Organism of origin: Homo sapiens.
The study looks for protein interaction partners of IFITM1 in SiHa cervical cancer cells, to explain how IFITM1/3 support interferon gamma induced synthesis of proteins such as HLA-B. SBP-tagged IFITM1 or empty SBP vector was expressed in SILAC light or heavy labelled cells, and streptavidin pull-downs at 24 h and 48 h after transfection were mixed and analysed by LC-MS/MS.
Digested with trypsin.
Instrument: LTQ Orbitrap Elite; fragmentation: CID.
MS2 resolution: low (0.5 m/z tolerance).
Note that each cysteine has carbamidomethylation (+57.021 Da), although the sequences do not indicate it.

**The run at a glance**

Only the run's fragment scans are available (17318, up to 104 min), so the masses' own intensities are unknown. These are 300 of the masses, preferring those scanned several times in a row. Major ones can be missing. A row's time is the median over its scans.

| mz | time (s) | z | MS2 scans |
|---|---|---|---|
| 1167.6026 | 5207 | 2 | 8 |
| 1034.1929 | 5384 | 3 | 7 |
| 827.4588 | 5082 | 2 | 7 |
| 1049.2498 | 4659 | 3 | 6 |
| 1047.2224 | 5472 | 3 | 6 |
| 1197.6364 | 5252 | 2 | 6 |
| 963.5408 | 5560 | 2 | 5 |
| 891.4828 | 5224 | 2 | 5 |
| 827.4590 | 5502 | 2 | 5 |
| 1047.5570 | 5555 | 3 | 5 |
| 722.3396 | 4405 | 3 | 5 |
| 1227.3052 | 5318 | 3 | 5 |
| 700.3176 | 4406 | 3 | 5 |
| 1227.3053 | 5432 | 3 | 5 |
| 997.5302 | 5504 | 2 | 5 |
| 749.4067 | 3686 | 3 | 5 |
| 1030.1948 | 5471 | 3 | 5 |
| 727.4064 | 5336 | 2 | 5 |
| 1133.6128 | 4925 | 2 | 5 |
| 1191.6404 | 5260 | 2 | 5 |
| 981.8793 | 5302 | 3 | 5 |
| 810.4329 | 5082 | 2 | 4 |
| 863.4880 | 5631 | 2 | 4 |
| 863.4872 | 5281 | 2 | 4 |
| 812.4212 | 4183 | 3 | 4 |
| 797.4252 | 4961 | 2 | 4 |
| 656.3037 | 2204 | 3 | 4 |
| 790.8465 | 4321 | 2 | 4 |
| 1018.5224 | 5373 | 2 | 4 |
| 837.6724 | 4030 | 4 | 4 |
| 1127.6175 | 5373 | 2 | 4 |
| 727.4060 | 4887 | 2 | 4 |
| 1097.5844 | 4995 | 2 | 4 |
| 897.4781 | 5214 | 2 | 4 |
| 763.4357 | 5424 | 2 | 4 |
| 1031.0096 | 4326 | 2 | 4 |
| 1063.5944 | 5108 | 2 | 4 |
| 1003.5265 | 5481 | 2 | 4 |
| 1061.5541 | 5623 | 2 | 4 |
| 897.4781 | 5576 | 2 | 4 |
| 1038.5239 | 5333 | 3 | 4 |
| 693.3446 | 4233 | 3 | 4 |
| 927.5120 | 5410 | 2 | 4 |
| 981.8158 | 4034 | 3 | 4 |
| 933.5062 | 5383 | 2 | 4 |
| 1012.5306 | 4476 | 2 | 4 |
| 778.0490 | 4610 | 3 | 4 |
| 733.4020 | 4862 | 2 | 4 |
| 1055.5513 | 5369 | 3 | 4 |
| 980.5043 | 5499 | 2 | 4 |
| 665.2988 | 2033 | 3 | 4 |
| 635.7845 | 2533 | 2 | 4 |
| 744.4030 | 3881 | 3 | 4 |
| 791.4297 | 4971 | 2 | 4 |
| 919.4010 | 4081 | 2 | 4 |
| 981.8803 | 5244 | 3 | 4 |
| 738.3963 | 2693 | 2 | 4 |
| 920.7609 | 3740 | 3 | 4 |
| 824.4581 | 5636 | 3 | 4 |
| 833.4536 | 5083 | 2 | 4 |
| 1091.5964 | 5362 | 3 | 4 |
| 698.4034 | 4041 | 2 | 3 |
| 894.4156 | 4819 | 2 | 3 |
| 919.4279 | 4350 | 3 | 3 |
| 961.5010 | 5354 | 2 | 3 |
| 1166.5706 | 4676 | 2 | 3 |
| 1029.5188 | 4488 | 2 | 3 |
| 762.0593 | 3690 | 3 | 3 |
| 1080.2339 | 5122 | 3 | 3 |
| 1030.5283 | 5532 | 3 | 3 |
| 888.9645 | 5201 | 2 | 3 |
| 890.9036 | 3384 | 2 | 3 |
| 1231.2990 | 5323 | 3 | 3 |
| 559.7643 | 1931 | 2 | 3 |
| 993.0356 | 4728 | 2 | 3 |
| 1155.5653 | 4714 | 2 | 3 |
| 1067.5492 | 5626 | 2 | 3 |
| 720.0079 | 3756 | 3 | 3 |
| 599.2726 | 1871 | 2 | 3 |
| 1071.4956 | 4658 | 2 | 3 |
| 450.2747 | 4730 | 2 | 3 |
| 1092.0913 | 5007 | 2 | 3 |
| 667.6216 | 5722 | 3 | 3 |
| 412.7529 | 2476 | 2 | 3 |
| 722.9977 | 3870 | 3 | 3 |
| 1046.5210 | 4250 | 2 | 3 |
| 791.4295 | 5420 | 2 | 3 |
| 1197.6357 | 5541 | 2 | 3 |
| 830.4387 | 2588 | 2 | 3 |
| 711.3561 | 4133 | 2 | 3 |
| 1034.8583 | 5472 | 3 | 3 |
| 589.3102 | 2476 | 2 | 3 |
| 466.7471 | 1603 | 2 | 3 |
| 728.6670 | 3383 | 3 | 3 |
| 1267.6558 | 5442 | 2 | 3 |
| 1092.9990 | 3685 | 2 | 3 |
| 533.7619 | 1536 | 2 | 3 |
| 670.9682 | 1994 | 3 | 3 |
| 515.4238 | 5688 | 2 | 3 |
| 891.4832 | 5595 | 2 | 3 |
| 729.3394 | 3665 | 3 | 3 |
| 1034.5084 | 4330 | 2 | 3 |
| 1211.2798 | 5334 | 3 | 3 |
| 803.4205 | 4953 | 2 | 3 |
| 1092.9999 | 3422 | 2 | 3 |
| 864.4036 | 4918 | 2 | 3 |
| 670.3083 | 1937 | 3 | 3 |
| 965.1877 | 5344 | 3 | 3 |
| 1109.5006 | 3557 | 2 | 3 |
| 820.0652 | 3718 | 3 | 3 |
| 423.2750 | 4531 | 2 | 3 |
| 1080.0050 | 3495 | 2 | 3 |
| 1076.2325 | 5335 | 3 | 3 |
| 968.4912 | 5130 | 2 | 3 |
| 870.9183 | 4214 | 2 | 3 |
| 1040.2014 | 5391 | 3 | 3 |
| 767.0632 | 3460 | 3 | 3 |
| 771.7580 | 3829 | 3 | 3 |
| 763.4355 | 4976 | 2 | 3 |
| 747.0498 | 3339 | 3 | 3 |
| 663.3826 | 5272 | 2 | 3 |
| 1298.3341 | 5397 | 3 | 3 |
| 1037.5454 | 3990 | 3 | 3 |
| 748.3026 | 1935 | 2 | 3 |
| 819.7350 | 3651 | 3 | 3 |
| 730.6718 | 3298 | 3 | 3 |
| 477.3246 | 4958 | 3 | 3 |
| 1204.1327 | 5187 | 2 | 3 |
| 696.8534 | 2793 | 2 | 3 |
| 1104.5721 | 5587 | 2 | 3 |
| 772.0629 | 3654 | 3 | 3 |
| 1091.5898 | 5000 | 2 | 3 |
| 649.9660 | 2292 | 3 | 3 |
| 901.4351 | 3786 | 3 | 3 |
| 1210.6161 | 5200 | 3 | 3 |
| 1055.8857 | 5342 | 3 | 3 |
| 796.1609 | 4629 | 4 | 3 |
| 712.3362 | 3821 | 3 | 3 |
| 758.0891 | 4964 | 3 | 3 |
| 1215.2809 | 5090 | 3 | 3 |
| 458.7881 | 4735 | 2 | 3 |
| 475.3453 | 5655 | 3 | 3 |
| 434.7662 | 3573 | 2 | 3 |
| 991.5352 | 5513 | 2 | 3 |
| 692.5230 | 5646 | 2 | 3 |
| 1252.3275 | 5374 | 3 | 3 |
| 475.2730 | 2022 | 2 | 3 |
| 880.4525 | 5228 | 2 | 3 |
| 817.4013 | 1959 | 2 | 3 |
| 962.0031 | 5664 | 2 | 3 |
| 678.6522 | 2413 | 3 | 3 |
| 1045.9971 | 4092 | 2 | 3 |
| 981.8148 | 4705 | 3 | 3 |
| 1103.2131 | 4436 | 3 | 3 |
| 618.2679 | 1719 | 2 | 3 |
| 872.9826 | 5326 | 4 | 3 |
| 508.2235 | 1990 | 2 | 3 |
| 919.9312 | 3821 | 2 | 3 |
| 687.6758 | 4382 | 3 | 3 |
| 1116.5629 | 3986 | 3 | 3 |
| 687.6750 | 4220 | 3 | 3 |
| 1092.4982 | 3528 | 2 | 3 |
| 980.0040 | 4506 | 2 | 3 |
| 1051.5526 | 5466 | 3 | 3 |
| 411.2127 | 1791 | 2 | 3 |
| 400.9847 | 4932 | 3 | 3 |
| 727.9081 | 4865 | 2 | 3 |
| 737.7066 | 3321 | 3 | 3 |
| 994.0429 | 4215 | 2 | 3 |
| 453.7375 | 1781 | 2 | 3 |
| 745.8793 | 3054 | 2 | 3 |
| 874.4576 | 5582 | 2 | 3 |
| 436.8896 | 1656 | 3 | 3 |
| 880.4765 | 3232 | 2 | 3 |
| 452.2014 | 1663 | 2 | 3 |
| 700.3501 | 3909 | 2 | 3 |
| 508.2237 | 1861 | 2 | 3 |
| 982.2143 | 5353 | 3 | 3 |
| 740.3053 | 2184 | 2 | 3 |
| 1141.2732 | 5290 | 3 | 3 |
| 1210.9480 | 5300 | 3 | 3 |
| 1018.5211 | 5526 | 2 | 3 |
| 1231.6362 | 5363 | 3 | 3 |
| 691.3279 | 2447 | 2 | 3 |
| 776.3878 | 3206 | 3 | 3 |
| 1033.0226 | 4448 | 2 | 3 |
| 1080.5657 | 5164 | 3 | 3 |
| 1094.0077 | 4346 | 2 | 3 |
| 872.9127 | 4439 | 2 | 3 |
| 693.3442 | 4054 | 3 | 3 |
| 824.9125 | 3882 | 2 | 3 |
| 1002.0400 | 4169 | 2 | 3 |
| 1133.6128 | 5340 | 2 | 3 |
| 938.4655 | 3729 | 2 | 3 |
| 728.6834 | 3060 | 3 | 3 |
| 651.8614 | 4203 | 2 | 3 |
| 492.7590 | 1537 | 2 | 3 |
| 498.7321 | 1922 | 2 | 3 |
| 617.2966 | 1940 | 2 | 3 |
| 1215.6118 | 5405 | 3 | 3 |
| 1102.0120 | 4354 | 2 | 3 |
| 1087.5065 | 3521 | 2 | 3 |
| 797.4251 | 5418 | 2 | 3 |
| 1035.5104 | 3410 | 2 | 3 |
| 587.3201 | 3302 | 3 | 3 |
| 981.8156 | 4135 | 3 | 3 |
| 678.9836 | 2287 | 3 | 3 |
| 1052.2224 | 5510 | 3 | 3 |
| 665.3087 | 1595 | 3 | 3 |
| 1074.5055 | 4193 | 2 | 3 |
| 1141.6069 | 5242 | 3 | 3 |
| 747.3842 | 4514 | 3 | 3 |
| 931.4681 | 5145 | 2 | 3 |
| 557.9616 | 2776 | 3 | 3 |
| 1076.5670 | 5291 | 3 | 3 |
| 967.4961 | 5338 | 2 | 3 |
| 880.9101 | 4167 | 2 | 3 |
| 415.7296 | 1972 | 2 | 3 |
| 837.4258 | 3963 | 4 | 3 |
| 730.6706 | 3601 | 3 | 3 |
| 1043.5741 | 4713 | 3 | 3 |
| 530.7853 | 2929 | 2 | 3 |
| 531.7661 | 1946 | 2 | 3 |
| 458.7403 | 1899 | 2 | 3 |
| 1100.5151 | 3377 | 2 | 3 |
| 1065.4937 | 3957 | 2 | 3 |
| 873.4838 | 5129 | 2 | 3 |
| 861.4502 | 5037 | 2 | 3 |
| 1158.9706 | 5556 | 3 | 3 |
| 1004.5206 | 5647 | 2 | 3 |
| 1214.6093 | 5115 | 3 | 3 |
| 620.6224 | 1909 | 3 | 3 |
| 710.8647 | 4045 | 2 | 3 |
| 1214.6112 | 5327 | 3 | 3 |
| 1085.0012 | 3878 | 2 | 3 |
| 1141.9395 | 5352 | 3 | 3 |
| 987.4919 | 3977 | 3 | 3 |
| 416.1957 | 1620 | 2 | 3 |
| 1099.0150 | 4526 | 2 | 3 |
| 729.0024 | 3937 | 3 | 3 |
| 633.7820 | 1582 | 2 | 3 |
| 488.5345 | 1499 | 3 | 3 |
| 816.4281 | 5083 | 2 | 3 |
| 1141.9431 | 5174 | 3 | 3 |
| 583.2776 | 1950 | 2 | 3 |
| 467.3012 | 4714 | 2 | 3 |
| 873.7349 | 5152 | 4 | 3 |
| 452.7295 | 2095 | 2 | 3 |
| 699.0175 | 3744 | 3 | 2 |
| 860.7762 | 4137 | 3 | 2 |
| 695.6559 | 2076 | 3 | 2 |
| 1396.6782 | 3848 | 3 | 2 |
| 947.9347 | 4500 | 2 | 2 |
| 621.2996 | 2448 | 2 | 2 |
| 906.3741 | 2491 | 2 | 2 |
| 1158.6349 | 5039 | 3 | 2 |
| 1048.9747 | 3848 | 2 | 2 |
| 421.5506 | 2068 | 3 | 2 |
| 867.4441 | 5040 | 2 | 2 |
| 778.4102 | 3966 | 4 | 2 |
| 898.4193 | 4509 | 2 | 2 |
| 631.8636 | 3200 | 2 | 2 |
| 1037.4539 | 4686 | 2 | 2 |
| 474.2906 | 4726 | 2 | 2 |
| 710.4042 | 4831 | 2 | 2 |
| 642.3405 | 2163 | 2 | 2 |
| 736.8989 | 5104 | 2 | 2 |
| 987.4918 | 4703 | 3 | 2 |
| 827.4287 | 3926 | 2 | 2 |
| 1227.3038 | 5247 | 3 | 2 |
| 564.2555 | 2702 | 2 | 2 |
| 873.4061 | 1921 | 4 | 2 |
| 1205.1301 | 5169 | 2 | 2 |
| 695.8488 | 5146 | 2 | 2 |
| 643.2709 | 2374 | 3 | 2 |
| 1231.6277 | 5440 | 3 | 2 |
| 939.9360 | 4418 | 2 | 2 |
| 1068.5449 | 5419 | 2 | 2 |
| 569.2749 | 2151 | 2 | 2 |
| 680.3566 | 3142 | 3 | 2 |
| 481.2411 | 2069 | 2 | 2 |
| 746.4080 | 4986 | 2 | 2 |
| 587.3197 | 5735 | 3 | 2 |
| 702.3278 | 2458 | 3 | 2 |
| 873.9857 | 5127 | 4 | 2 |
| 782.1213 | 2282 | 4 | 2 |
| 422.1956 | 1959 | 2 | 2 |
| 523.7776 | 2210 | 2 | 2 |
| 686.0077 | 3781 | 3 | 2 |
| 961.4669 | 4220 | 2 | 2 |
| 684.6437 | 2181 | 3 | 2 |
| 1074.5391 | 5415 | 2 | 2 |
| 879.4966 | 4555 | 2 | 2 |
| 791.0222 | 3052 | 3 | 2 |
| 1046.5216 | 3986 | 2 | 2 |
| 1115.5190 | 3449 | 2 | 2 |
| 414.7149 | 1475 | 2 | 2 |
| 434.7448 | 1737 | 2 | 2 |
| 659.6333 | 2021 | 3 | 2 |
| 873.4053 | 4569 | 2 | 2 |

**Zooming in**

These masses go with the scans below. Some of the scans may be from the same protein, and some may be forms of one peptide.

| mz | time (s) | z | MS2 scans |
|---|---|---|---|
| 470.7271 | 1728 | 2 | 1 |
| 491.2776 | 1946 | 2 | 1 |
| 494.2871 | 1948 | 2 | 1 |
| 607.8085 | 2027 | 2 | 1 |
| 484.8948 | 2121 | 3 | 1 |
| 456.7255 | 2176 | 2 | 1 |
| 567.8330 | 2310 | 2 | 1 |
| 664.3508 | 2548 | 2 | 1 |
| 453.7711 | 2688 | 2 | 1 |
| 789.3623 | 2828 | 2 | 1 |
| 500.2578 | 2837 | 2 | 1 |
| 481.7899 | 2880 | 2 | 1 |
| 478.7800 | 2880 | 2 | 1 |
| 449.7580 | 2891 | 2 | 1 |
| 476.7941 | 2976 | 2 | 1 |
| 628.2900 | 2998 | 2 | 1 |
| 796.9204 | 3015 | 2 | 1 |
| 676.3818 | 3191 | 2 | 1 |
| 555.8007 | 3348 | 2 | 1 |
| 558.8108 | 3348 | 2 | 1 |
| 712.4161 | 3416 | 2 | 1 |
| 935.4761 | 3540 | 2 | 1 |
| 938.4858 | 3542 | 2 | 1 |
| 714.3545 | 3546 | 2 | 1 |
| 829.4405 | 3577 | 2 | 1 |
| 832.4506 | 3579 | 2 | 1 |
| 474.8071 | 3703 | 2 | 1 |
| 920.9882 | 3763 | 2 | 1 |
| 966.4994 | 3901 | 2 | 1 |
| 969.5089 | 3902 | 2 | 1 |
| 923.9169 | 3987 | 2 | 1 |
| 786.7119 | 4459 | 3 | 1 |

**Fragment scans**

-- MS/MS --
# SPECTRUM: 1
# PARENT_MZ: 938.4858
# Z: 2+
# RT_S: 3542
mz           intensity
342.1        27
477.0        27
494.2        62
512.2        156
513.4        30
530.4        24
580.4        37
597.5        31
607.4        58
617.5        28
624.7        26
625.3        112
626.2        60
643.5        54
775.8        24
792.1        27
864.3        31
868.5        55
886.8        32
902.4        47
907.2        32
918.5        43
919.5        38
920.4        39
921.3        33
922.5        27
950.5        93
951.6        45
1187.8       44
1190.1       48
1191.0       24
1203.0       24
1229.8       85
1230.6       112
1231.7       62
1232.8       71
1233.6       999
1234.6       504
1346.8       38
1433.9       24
Peptide matches:
* TVELSIPADPANLDSEAK[+6.0201] - 0.60
Assigned peaks: 512.2 b5-18 | 530.4 b5 | 617.5 y12^2+ | 625.3 b6-18 | 626.2 b6-18 M+1 | 643.5 b6 | 950.5 y9 | 951.6 y9 M+1 | 1233.6 y12 | 1234.6 y12 M+1 | 1346.8 y13 | 1433.9 y14

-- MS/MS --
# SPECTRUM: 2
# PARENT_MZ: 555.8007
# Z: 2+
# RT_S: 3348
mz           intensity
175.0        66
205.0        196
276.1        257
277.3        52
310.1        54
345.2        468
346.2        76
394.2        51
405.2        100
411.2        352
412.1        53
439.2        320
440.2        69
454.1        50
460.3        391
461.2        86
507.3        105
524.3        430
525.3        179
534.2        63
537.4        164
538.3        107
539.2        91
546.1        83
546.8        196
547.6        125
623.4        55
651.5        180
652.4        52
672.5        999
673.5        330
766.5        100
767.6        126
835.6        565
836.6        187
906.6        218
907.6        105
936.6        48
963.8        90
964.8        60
Peptide matches:
* FGAYIVDGLR - 0.99
Assigned peaks: 175.0 y1 | 205.0 b2 | 276.1 b3 | 345.2 y3 | 411.2 a4 | 439.2 b4 | 440.2 b4 M+1 | 454.1 y8^2+ | 460.3 y4 | 461.2 y4 M+1 | 534.2 b5-18 | 546.8 p-18^2+ | 623.4 a6 | 651.5 b6 | 652.4 b6 M+1 | 672.5 y6 | 673.5 y6 M+1 | 766.5 b7 | 835.6 y7 | 836.6 y7 M+1 | 906.6 y8 | 907.6 y8 M+1 | 936.6 b9 | 963.8 y9 | 964.8 y9 M+1

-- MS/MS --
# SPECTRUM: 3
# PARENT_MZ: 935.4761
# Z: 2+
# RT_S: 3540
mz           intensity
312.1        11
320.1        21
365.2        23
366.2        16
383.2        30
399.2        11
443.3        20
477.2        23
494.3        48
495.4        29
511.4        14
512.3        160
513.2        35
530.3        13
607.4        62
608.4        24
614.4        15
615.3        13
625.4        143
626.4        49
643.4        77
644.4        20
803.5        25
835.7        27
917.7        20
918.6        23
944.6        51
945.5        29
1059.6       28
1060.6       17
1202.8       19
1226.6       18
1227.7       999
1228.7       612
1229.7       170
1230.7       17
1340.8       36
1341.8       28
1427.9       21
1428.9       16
Peptide matches:
* TVELSIPADPANLDSEAK - 0.90
Assigned peaks: 512.3 b5-18 | 513.2 b5-18 M+1 | 530.3 b5 | 625.4 b6-18 | 626.4 b6-18 M+1 | 643.4 b6 | 835.7 y16^2+ | 944.6 y9 | 945.5 y9 M+1 | 1059.6 y10 | 1060.6 y10 M+1 | 1227.7 y12 | 1228.7 y12 M+1 | 1340.8 y13 | 1341.8 y13 M+1 | 1427.9 y14 | 1428.9 y14 M+1

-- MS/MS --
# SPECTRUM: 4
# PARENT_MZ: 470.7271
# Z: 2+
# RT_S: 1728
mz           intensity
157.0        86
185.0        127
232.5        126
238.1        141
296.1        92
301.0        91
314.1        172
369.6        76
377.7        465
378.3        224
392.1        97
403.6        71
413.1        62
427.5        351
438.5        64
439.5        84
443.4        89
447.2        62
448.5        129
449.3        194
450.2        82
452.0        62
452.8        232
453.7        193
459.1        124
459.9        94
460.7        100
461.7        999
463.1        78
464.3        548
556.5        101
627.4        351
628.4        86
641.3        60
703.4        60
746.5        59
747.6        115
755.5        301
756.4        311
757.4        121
Peptide matches:
* SPEYPEGR[+6.0201] - 0.99
Assigned peaks: 157.0 a2 | 185.0 b2 | 232.5 y4^2+ | 238.1 y2 | 296.1 b3-18 | 314.1 b3 | 369.6 y6-18^2+ | 427.5 y7^2+ | 447.2 y4-17 | 459.1 b4-18 | 461.7 p-18^2+ | 464.3 y4 | 627.4 y5 | 628.4 y5 M+1 | 703.4 b6 | 756.4 y6 | 757.4 y6 M+1

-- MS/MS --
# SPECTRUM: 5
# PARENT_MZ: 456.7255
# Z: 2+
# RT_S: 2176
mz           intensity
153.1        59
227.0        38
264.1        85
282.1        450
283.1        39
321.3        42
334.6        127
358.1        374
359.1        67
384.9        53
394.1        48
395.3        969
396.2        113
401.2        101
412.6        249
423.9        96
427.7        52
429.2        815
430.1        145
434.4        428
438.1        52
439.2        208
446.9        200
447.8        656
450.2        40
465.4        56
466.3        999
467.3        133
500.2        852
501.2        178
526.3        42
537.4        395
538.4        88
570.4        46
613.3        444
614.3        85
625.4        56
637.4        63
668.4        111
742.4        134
Peptide matches:
* EDMAALEK[+6.0201] - 0.99
Assigned peaks: 153.1 y1 | 227.0 b2-18 | 264.1 y2-18 | 282.1 y2 | 334.6 y6^2+ | 358.1 b3-18 | 395.3 y3 | 396.2 y3 M+1 | 429.2 b4-18 | 430.1 b4-18 M+1 | 447.8 p-18^2+ | 466.3 y4 | 467.3 y4 M+1 | 500.2 b5-18 | 501.2 b5-18 M+1 | 537.4 y5 | 538.4 y5 M+1 | 613.3 b6-18 | 614.3 b6-18 M+1 | 668.4 y6 | 742.4 b7-18

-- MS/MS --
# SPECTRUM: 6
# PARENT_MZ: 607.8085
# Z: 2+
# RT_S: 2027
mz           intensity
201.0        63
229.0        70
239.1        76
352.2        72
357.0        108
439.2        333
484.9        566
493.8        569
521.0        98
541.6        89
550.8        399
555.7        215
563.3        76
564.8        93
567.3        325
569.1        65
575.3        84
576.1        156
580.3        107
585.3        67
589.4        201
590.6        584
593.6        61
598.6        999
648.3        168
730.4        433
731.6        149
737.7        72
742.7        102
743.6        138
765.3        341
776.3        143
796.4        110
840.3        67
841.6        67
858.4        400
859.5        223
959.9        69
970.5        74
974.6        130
Peptide matches:
* DLQQYQSQAK[+6.0201] - 0.99
Assigned peaks: 201.0 a2 | 229.0 b2 | 352.2 y3 | 357.0 b3 | 439.2 y4 | 493.8 y8^2+ | 567.3 y5 | 598.6 p-18^2+ | 648.3 b5 | 730.4 y6 | 731.6 y6 M+1 | 776.3 b6 | 840.3 y7-18 | 858.4 y7 | 859.5 y7 M+1

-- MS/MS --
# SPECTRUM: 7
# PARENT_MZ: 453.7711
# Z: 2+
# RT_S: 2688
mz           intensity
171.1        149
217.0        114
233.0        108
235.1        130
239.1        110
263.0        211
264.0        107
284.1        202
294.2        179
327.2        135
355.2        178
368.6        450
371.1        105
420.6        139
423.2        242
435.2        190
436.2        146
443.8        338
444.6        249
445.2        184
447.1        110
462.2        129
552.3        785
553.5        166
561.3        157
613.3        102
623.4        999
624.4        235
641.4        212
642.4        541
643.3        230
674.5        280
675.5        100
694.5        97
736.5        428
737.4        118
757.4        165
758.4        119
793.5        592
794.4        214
Peptide matches:
* IGLAEEIR[+6.0201] - 0.99
Assigned peaks: 171.1 b2 | 284.1 b3 | 294.2 y2 | 327.2 a4 | 355.2 b4 | 368.6 y6^2+ | 423.2 y3 | 552.3 y4 | 613.3 b6 | 623.4 y5 | 624.4 y5 M+1 | 736.5 y6 | 737.4 y6 M+1 | 793.5 y7 | 794.4 y7 M+1

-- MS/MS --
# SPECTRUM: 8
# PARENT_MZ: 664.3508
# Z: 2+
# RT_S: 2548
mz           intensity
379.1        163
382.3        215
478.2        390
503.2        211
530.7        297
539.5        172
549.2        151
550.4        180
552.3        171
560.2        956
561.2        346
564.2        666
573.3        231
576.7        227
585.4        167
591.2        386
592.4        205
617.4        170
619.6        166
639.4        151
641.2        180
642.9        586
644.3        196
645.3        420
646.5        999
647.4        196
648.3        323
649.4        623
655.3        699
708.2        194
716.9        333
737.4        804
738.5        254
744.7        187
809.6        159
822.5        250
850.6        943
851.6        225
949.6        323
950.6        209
Peptide matches:
* YSQVLANGLDNK[+6.0201] - 0.99
Assigned peaks: 379.1 b3 | 382.3 y3 | 478.2 b4 | 539.5 y10^2+ | 552.3 y5 | 573.3 b5-18 | 655.3 p-18^2+ | 737.4 y7 | 738.5 y7 M+1 | 850.6 y8 | 851.6 y8 M+1 | 949.6 y9 | 950.6 y9 M+1

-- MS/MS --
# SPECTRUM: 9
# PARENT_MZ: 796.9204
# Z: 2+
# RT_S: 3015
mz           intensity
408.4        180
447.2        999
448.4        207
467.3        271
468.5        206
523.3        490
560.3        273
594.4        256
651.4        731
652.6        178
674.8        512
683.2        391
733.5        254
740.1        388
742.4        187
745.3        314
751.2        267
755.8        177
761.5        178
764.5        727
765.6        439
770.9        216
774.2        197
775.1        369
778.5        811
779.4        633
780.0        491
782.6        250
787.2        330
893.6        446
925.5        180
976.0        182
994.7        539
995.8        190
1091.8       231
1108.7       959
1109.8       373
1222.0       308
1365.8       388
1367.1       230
Peptide matches:
* NLGSINTELQDVQR[+6.0201] - 0.99
Assigned peaks: 408.4 y3 | 467.3 b5-18 | 523.3 y4 | 651.4 y5 | 652.6 y5 M+1 | 740.1 y13^2+ | 764.5 y6 | 765.6 y6 M+1 | 893.6 y7 | 925.5 b9-17 | 994.7 y8 | 995.8 y8 M+1 | 1108.7 y9 | 1109.8 y9 M+1 | 1365.8 y12

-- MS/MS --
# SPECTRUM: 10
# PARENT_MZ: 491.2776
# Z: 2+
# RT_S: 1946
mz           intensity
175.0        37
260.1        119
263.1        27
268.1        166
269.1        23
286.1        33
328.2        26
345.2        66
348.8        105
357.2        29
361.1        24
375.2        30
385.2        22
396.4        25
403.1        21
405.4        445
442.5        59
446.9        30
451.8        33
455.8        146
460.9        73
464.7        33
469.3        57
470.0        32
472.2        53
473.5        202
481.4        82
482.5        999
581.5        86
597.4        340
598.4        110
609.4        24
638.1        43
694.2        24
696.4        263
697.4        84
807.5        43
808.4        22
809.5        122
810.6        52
Peptide matches:
* ATLVDHGIR - 0.99
Assigned peaks: 175.0 y1 | 268.1 b3-18 | 328.2 y3-17 | 345.2 y3 | 348.8 y6^2+ | 385.2 b4 | 405.4 y7^2+ | 455.8 y8^2+ | 482.5 p-18^2+ | 597.4 y5 | 598.4 y5 M+1 | 609.4 a6 | 696.4 y6 | 697.4 y6 M+1 | 807.5 b8 | 808.4 b8 M+1 | 809.5 y7 | 810.6 y7 M+1

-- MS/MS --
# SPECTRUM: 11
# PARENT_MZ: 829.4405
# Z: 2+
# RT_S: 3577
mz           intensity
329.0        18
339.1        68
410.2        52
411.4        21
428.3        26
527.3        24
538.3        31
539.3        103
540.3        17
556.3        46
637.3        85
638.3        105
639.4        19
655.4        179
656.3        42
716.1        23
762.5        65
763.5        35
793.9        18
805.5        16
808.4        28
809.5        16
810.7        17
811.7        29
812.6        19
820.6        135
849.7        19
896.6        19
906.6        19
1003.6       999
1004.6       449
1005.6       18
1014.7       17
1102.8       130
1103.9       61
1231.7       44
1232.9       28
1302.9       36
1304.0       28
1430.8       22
Peptide matches:
* QVQAEVPGSPIFVMR - 0.99
Assigned peaks: 410.2 b4-17 | 538.3 b5-18 | 539.3 b5-17 | 540.3 b5-17 M+1 | 556.3 b5 | 637.3 b6-18 | 638.3 b6-17 | 639.4 b6-17 M+1 | 655.4 b6 | 656.3 b6 M+1 | 716.1 y13^2+ | 762.5 y6 | 763.5 y6 M+1 | 809.5 b8 | 820.6 p-18^2+ | 896.6 b9 | 1003.6 y9 | 1004.6 y9 M+1 | 1102.8 y10 | 1103.9 y10 M+1 | 1231.7 y11 | 1232.9 y11 M+1 | 1302.9 y12 | 1304.0 y12 M+1 | 1430.8 y13

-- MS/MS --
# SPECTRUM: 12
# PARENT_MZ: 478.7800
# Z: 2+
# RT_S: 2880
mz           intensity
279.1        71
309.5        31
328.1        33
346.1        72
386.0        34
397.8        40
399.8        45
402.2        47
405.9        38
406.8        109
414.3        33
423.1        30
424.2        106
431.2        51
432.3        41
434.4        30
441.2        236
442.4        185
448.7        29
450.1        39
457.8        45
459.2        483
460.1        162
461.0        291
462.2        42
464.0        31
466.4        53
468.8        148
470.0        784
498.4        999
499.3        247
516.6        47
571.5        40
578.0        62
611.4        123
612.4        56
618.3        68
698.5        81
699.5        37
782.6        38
Peptide matches:
* GSNSLPLLR - 0.99
Assigned peaks: 328.1 b4-18 | 346.1 b4 | 406.8 y7^2+ | 431.2 a5 | 441.2 b5-18 | 459.2 b5 | 460.1 b5 M+1 | 470.0 p-18^2+ | 498.4 y4 | 499.3 y4 M+1 | 611.4 y5 | 612.4 y5 M+1 | 698.5 y6 | 699.5 y6 M+1 | 782.6 b8

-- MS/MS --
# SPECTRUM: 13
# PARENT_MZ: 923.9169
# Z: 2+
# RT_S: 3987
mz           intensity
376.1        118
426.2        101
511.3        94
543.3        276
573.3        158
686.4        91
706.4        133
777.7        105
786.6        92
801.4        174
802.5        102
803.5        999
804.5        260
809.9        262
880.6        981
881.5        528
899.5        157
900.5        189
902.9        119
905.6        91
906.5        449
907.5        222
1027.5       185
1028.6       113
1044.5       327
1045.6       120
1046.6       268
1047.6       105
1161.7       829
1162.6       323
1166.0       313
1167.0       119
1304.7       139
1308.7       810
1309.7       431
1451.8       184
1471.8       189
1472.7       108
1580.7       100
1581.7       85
Peptide matches:
* IDFYFDENPYFENK[+6.0201] - 0.99
Assigned peaks: 376.1 b3 | 511.3 a4 | 543.3 y4 | 686.4 b5 | 706.4 y5 | 801.4 b6 | 802.5 b6 M+1 | 803.5 y6 | 804.5 y6 M+1 | 809.9 y12^2+ | 899.5 y7-18 | 900.5 y7-17 | 1027.5 b8-17 | 1044.5 b8 | 1045.6 b8 M+1 | 1046.6 y8 | 1047.6 y8 M+1 | 1161.7 y9 | 1162.6 y9 M+1 | 1304.7 b10 | 1308.7 y10 | 1309.7 y10 M+1 | 1451.8 b11 | 1471.8 y11 | 1472.7 y11 M+1 | 1580.7 b12 | 1581.7 b12 M+1

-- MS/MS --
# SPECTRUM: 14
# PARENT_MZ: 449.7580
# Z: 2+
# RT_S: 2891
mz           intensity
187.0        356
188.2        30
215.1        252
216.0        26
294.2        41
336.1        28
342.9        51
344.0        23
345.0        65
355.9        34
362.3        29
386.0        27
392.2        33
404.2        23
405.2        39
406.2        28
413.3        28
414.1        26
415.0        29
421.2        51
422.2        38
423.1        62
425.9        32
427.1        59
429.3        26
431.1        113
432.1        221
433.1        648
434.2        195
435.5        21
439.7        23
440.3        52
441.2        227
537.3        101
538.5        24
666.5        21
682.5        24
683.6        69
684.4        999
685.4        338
Peptide matches:
* TLFNELR[+6.0201] - 0.98
Assigned peaks: 187.0 a2 | 215.1 b2 | 294.2 y2 | 362.3 b3 | 405.2 y3-18 | 423.1 y3 | 537.3 y4 | 538.5 y4 M+1 | 684.4 y5 | 685.4 y5 M+1

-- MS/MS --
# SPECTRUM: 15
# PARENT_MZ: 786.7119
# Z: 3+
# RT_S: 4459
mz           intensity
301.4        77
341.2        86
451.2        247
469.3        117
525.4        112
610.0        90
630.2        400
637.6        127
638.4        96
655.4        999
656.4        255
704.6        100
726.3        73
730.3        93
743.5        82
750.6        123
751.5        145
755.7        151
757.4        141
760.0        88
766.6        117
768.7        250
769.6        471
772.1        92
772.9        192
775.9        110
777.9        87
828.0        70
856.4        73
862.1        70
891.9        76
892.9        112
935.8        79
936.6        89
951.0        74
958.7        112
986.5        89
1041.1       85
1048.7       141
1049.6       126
Peptide matches: no peptide assigned

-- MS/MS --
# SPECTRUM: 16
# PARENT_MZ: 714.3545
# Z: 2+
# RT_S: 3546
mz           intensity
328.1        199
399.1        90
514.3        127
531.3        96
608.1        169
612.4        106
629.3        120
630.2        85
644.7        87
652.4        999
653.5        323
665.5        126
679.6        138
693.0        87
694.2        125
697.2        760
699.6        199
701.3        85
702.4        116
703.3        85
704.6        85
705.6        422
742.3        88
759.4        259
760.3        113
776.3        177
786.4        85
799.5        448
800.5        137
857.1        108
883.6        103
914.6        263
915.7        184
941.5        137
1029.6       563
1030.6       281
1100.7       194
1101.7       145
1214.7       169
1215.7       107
Peptide matches:
* VNNADDFPNLFR[+6.0201] - 0.99
Assigned peaks: 328.1 b3 or y2 | 514.3 b5 | 608.1 y10^2+ | 612.4 b6-17 | 629.3 b6 | 652.4 y5 | 653.5 y5 M+1 | 705.6 p-18^2+ | 759.4 b7-17 | 760.3 b7-17 M+1 | 776.3 b7 | 799.5 y6 | 800.5 y6 M+1 | 914.6 y7 | 915.7 y7 M+1 | 1029.6 y8 | 1030.6 y8 M+1 | 1100.7 y9 | 1101.7 y9 M+1 | 1214.7 y10 | 1215.7 y10 M+1

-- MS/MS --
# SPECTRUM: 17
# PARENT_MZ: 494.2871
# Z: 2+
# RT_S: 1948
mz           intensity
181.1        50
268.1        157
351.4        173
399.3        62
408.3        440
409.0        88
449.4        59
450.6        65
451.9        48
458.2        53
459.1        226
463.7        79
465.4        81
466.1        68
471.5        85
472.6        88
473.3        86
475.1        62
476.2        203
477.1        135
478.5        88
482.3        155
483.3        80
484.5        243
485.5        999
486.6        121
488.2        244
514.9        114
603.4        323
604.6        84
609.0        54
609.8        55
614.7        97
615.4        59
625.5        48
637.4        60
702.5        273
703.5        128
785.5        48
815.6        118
Against scan 10, the neutral mass is about 6.02 Da heavier. Moved by the same mass: scan 10's y1 to 181.1, y3 to 351.4, y5 to 603.4, y6 to 702.5, y7 to 815.6.
Peptide matches:
* ATLVDHGIR[+6.0201] - 0.99
Assigned peaks: 181.1 y1 | 268.1 b3-18 | 351.4 y3 | 399.3 y7-18^2+ | 408.3 y7^2+ | 459.1 y8^2+ | 471.5 y4-17 | 482.3 b5-18 | 485.5 p-18^2+ | 488.2 y4 | 603.4 y5 | 604.6 y5 M+1 | 637.4 b6 | 702.5 y6 | 703.5 y6 M+1 | 815.6 y7

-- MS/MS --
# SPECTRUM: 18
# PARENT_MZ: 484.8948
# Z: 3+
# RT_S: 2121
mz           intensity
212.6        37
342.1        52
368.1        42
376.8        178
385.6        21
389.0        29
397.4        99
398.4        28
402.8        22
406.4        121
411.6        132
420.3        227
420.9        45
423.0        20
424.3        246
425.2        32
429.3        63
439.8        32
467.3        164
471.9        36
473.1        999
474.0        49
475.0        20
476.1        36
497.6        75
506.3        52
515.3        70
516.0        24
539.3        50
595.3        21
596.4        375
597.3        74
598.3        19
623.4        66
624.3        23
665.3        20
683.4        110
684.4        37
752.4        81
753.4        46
Peptide matches:
* EFHLNESGDPSSK[+6.0201] - 0.90
Assigned peaks: 342.1 y7^2+ | 376.8 b6-18^2+ | 406.4 y8^2+ or y4-18 | 420.3 b7-18^2+ | 424.3 y4 | 425.2 y4 M+1 | 429.3 b7^2+ | 515.3 b9^2+ | 539.3 y5 | 596.4 y6 | 597.3 y6 M+1 | 623.4 b5-18 | 683.4 y7 | 684.4 y7 M+1 | 752.4 b6-18

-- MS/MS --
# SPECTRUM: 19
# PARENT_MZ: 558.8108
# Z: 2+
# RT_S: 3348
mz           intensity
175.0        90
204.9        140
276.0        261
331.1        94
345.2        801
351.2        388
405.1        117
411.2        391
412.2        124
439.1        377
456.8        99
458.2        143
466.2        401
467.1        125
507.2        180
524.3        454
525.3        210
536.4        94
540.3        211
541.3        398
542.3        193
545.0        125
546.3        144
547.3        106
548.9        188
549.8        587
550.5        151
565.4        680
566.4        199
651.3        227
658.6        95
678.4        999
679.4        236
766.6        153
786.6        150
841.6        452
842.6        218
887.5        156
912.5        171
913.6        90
Relative to scan 2, this peptide measures about 6.02 Da heavier. The peaks in common include scan 2's b2, b3, b4 and b6. Moved by the same mass: that scan's y3 to 351.2, y4 to 466.2, y6 to 678.4, y7 to 841.6, y8 to 912.5.
Peptide matches:
* FGAYIVDGLR[+6.0201] - 0.99
Assigned peaks: 204.9 b2 | 276.0 b3 | 351.2 y3 | 411.2 a4 | 439.1 b4 | 456.8 y8^2+ | 466.2 y4 | 467.1 y4 M+1 | 549.8 p-18^2+ | 565.4 y5 | 566.4 y5 M+1 | 651.3 b6 | 678.4 y6 | 679.4 y6 M+1 | 841.6 y7 | 842.6 y7 M+1 | 912.5 y8 | 913.6 y8 M+1

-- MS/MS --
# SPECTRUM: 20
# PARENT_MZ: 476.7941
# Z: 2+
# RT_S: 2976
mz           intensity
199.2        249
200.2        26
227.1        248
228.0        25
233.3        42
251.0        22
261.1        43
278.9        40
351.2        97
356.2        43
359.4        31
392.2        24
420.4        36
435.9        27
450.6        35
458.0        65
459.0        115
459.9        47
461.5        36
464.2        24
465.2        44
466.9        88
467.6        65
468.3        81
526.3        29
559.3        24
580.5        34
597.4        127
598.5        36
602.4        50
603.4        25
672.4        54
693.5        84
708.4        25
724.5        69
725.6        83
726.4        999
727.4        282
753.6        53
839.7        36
Peptide matches:
* IIEFVPTK[+6.0201] - 0.99
Assigned peaks: 199.2 a2 | 227.1 b2 | 351.2 y3 | 356.2 b3 | 420.4 y7^2+ | 597.4 y5 | 598.5 y5 M+1 | 602.4 b5 | 603.4 b5 M+1 | 708.4 y6-18 | 726.4 y6 | 727.4 y6 M+1

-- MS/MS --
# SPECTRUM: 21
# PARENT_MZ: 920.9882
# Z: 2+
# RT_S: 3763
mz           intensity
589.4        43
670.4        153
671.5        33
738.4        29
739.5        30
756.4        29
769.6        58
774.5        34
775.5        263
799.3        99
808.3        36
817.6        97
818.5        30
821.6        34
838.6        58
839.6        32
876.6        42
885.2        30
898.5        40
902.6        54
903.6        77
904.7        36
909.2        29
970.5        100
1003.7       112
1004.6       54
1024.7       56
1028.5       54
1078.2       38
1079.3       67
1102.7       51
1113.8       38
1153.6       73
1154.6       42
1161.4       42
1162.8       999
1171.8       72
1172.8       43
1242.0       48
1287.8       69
Peptide matches:
* IIQQAGQVWFPDSAFK[+6.0201] - 0.90
Assigned peaks: 670.4 y6 | 671.5 y6 M+1 | 739.5 b7 | 799.3 y14-18^2+ | 817.6 y7 | 818.5 y7 M+1 | 821.6 b8-17 | 838.6 b8 | 839.6 b8 M+1 | 1003.7 y8 | 1004.6 y8 M+1 | 1024.7 b9 | 1102.7 y9 | 1171.8 b10 | 1172.8 b10 M+1 | 1287.8 y11

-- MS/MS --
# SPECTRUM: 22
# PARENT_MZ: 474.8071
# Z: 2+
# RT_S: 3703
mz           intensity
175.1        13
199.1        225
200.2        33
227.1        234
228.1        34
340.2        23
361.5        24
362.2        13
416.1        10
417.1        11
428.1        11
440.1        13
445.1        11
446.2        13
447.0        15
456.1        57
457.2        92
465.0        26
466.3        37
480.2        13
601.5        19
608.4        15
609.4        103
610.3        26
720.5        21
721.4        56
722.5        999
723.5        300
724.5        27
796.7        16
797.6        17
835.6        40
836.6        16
Peptide matches:
* LLLEDLVK[+6.0201] - 0.99
Assigned peaks: 199.1 a2 | 227.1 b2 | 340.2 b3 | 609.4 y5 | 610.3 y5 M+1 | 722.5 y6 | 723.5 y6 M+1 | 835.6 y7 | 836.6 y7 M+1

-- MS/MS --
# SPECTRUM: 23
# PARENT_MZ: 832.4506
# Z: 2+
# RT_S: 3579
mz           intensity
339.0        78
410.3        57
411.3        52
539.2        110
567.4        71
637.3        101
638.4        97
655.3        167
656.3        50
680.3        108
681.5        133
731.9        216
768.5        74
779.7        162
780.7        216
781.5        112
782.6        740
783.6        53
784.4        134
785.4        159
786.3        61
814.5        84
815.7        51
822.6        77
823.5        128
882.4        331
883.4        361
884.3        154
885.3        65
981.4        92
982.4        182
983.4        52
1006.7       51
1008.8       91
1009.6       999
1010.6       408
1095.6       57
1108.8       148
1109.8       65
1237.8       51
Against scan 11, this peptide measures about 6.02 Da heavier. Shared peaks include that scan's b6. Shifted by that mass: scan 11's y6 to 768.5, y9 to 1009.6, y10 to 1108.8, y11 to 1237.8.
Peptide matches:
* QVQAEVPGSPIFVMR[+6.0201] - 0.90
Assigned peaks: 339.0 b3-17 | 410.3 b4-17 | 539.2 b5-17 | 637.3 b6-18 | 655.3 b6 | 656.3 b6 M+1 | 768.5 y6 | 823.5 p-18^2+ | 1009.6 y9 | 1010.6 y9 M+1 | 1108.8 y10 | 1109.8 y10 M+1 | 1237.8 y11

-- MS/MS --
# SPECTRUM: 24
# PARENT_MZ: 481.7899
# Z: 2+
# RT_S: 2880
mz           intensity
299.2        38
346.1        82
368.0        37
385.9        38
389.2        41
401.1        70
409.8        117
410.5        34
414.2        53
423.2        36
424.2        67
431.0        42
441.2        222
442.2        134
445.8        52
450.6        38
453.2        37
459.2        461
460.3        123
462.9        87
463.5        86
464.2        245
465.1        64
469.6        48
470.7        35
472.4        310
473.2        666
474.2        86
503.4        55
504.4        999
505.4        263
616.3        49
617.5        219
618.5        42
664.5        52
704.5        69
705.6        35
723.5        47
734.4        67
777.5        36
Against scan 12, this peptide measures about 6.02 Da heavier. Recurring here: that scan's b4 and b5. Shifted by that mass, divided by the ion's charge: that scan's y4 to 504.4, y5 to 617.5, y6 to 704.5, y7^2+ to 409.8.
Peptide matches:
* GSNSLPLLR[+6.0201] - 0.99
Assigned peaks: 346.1 b4 | 409.8 y7^2+ | 441.2 b5-18 | 459.2 b5 | 460.3 b5 M+1 | 473.2 p-18^2+ | 504.4 y4 | 505.4 y4 M+1 | 617.5 y5 | 618.5 y5 M+1 | 704.5 y6 | 705.6 y6 M+1

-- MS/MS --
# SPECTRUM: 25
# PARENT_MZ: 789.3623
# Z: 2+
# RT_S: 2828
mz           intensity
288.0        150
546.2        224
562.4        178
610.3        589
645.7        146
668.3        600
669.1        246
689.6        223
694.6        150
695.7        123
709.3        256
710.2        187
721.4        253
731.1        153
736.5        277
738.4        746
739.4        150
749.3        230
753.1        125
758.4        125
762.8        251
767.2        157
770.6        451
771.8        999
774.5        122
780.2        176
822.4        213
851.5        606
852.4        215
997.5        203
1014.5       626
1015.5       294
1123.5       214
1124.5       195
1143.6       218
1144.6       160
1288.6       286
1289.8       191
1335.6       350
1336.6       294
Peptide matches:
* EASFEYLQNEGER[+6.0201] - 0.99
Assigned peaks: 546.2 b5-18 | 610.3 y5 | 689.6 y11^2+ | 709.3 b6-18 | 721.4 y6-17 | 738.4 y6 | 739.4 y6 M+1 | 822.4 b7-18 | 851.5 y7 | 852.4 y7 M+1 | 997.5 y8-17 | 1014.5 y8 | 1015.5 y8 M+1 | 1143.6 y9 | 1144.6 y9 M+1

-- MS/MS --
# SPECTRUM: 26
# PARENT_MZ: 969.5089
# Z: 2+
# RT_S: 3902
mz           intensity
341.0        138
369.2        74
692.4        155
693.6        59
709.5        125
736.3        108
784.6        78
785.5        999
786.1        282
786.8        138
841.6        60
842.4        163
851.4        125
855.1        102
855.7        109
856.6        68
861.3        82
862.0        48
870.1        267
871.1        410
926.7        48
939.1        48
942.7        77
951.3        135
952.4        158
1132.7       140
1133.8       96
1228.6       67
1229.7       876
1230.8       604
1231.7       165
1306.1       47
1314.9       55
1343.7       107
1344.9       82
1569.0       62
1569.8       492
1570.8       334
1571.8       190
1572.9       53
Peptide matches:
* LAALPENPPAIDWAYYK[+6.0201] - 0.90
Assigned peaks: 369.2 b4 | 692.4 b7-17 | 693.6 b7-17 M+1 | 709.5 b7 | 736.3 y5 | 785.5 y13^2+ | 842.4 y14^2+ | 851.4 y6 | 1132.7 y9 | 1133.8 y9 M+1 | 1229.7 y10 | 1230.8 y10 M+1 | 1343.7 y11 | 1344.9 y11 M+1 | 1569.8 y13 | 1570.8 y13 M+1

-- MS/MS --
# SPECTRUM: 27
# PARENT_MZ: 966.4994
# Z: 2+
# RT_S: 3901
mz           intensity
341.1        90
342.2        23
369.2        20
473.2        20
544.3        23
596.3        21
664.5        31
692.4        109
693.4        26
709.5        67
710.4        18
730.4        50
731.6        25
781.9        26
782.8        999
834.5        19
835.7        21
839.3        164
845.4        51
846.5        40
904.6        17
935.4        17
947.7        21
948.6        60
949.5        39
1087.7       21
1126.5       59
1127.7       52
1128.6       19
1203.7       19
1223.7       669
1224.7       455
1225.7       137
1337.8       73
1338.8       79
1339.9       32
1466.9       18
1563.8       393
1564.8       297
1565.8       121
Compared with scan 26, this peptide measures about 6.02 Da lighter. Shared peaks include that scan's b4 and b7. Moved by the same mass: scan 26's y5 to 730.4, y6 to 845.4, y9 to 1126.5, y10 to 1223.7, y11 to 1337.8.
Peptide matches:
* LAALPENPPAIDWAYYK - 0.99
Assigned peaks: 369.2 b4 | 473.2 y3 | 544.3 y4 | 692.4 b7-17 | 693.4 b7-17 M+1 | 709.5 b7 | 710.4 b7 M+1 | 730.4 y5 | 731.6 y5 M+1 | 782.8 y13^2+ | 839.3 y14^2+ | 845.4 y6 | 1087.7 b11 | 1126.5 y9 | 1127.7 y9 M+1 | 1223.7 y10 | 1224.7 y10 M+1 | 1337.8 y11 | 1563.8 y13 | 1564.8 y13 M+1

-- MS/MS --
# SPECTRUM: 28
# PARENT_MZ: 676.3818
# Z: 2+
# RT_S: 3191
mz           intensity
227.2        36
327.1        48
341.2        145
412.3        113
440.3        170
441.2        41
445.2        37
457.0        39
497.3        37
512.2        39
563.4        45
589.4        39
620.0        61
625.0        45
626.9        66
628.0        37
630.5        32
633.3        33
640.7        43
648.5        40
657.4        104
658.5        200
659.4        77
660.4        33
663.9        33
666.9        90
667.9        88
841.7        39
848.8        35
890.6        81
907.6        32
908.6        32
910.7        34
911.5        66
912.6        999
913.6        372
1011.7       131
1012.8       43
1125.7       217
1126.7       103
Peptide matches:
* ILNVPQELYEK[+6.0201] - 0.99
Assigned peaks: 227.2 b2 | 341.2 b3 | 412.3 a4 | 440.3 b4 | 441.2 b4 M+1 | 445.2 y3 | 457.0 y7^2+ | 563.4 y9^2+ | 620.0 y10^2+ | 648.5 b6-17 | 890.6 b8-17 | 907.6 b8 | 912.6 y7 | 913.6 y7 M+1 | 1011.7 y8 | 1012.8 y8 M+1 | 1125.7 y9 | 1126.7 y9 M+1

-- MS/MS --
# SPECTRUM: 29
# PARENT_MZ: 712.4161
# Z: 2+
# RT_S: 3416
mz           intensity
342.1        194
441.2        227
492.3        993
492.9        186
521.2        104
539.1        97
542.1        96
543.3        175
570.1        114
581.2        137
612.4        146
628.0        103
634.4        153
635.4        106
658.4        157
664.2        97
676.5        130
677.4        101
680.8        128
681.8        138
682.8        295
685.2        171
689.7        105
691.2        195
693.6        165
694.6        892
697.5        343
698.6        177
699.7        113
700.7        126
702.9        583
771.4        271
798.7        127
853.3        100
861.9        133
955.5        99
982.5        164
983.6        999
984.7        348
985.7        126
Peptide matches: no confident match

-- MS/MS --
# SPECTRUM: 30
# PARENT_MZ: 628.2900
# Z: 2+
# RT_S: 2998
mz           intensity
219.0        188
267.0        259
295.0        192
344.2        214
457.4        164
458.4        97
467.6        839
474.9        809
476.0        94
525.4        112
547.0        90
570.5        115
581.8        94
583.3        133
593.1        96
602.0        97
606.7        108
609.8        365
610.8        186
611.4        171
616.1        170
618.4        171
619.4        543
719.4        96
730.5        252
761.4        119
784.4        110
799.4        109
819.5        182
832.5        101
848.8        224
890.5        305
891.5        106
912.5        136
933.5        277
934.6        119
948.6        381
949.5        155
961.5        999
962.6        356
Peptide matches:
* YMACCLLYR[+6.0201] - 0.99
Assigned peaks: 295.0 b2 | 344.2 y2 | 457.4 y3 | 547.0 y8^2+ | 570.5 y4 | 619.4 p-18^2+ | 730.5 y5 | 799.4 b6 | 890.5 y6 | 891.5 y6 M+1 | 912.5 b7 | 961.5 y7 | 962.6 y7 M+1

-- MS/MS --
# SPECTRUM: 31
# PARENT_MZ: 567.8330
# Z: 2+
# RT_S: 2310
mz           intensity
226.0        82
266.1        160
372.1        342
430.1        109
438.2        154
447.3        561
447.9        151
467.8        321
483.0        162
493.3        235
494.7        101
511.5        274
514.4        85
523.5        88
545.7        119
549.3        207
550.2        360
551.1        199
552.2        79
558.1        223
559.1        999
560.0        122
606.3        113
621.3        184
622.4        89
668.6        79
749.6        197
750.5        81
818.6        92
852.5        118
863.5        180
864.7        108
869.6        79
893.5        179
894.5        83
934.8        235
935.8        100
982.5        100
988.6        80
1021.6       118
Peptide matches:
* LSANQQNILK[+6.0201] - 0.99
Assigned peaks: 266.1 y2 | 467.8 y8^2+ | 493.3 y4 | 511.5 y9^2+ | 514.4 b5 | 559.1 p-18^2+ | 621.3 y5 | 622.4 y5 M+1 | 749.6 y6 | 750.5 y6 M+1 | 852.5 b8-17 | 863.5 y7 | 864.7 y7 M+1 | 869.6 b8 | 934.8 y8 | 935.8 y8 M+1 | 982.5 b9 | 1021.6 y9

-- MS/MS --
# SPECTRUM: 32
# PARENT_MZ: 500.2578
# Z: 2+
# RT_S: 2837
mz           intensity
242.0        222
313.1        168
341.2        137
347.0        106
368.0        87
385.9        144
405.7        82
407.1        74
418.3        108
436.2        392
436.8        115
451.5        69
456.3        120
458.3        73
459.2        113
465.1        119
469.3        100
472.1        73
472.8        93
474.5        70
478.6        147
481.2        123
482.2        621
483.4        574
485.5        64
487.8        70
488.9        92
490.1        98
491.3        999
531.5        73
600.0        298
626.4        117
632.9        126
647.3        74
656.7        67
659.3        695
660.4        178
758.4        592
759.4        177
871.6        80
Peptide matches:
* AGLVDDFEK[+6.0201] - 0.99
Assigned peaks: 242.0 b3 | 341.2 b4 | 436.2 y7^2+ | 456.3 b5 | 491.3 p-18^2+ | 659.3 y5 | 660.4 y5 M+1 | 758.4 y6 | 759.4 y6 M+1 | 871.6 y7

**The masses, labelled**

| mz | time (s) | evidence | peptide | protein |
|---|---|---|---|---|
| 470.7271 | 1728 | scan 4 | SPEYPEGR[+6.0201] | ACACA |
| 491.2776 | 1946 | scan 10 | ATLVDHGIR | ACACA |
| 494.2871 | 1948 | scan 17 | ATLVDHGIR[+6.0201] | ACACA |
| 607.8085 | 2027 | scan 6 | DLQQYQSQAK[+6.0201] | SEC22B |
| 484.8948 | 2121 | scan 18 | EFHLNESGDPSSK[+6.0201] | SET (or a close relative) |
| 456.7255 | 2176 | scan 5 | EDMAALEK[+6.0201] | TUBA1A (or a close relative) |
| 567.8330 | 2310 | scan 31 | LSANQQNILK[+6.0201] | TMEM33 |
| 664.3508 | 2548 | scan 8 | YSQVLANGLDNK[+6.0201] | RPS18 |
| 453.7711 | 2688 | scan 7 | IGLAEEIR[+6.0201] | ACACA |
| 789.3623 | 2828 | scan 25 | EASFEYLQNEGER[+6.0201] | ACACA (or a close relative) |
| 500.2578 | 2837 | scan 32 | AGLVDDFEK[+6.0201] | ATP5PD |
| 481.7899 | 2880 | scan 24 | GSNSLPLLR[+6.0201] | TMEM33 |
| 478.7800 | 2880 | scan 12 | GSNSLPLLR | TMEM33 |
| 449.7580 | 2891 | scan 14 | TLFNELR[+6.0201] | TMEM33 |
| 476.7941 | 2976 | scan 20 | IIEFVPTK[+6.0201] | ACACA |
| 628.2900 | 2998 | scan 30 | YMACCLLYR[+6.0201] | TUBA1A (or a close relative) |
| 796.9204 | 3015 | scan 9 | NLGSINTELQDVQR[+6.0201] | SEC22B |
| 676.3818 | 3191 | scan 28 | ILNVPQELYEK[+6.0201] | ACACA |
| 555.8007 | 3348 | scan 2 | FGAYIVDGLR | ACACA (or a close relative) |
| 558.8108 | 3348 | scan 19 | FGAYIVDGLR[+6.0201] | ACACA (or a close relative) |
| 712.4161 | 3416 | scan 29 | unlabelled | - |
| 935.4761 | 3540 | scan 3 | TVELSIPADPANLDSEAK | ACACA |
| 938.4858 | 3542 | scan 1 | TVELSIPADPANLDSEAK[+6.0201] (uncertain) | ACACA, if the peptide is right |
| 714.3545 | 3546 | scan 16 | VNNADDFPNLFR[+6.0201] | ACACA |
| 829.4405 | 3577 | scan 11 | QVQAEVPGSPIFVMR | ACACA |
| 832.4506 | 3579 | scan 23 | QVQAEVPGSPIFVMR[+6.0201] | ACACA |
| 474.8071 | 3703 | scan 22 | LLLEDLVK[+6.0201] | ACACA |
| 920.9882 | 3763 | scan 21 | IIQQAGQVWFPDSAFK[+6.0201] | ACACA |
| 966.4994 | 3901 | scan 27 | LAALPENPPAIDWAYYK | ATP5PD |
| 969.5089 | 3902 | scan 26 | LAALPENPPAIDWAYYK[+6.0201] | ATP5PD |
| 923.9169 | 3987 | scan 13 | IDFYFDENPYFENK[+6.0201] | SET (or a close relative) |
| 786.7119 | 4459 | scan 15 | unlabelled | - |

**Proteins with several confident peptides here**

- Scans 2, 3, 4, 7, 10, 11, 16, 17, 19, 20, 21, 22, 23, 25 and 28: 12 peptides of Acetyl-CoA carboxylase 1 (ACACA, Q13085). These scans cover residues 278-288, 324-350, 1317-1325, 1436-1448, 1668-1675, 1724-1731, 1922-1929, 1992-2025, 2063-2072 and 2222-2229 of its 2346 residues. 2 of the peptides could also come from a close relative. Scan 1 may belong here too.
- Scans 5 and 30: 2 peptides of Tubulin alpha-1A chain (TUBA1A, Q71U36). These scans cover residues 312-320 and 423-430 of its 451 residues. Each could also come from a close relative.
- Scans 6 and 9: 2 peptides of Vesicle-trafficking protein SEC22b (SEC22B, O75396). These scans cover residues 29-38 and 134-147 of its 215 residues.
- Scans 12, 14, 24 and 31: 3 peptides of Transmembrane protein 33 (TMEM33, P57088). These scans cover residues 135-143, 149-158 and 206-212 of its 247 residues.
- Scans 13 and 18: 2 peptides of Protein SET (SET, Q01105). These scans cover residues 137-150 and 155-167 of its 290 residues. Each could also come from a close relative.
- Scans 26, 27 and 32: 2 peptides of ATP synthase peripheral stalk subunit d, mitochondrial (ATP5PD, O75947). These scans cover residues 42-58 and 64-72 of its 161 residues.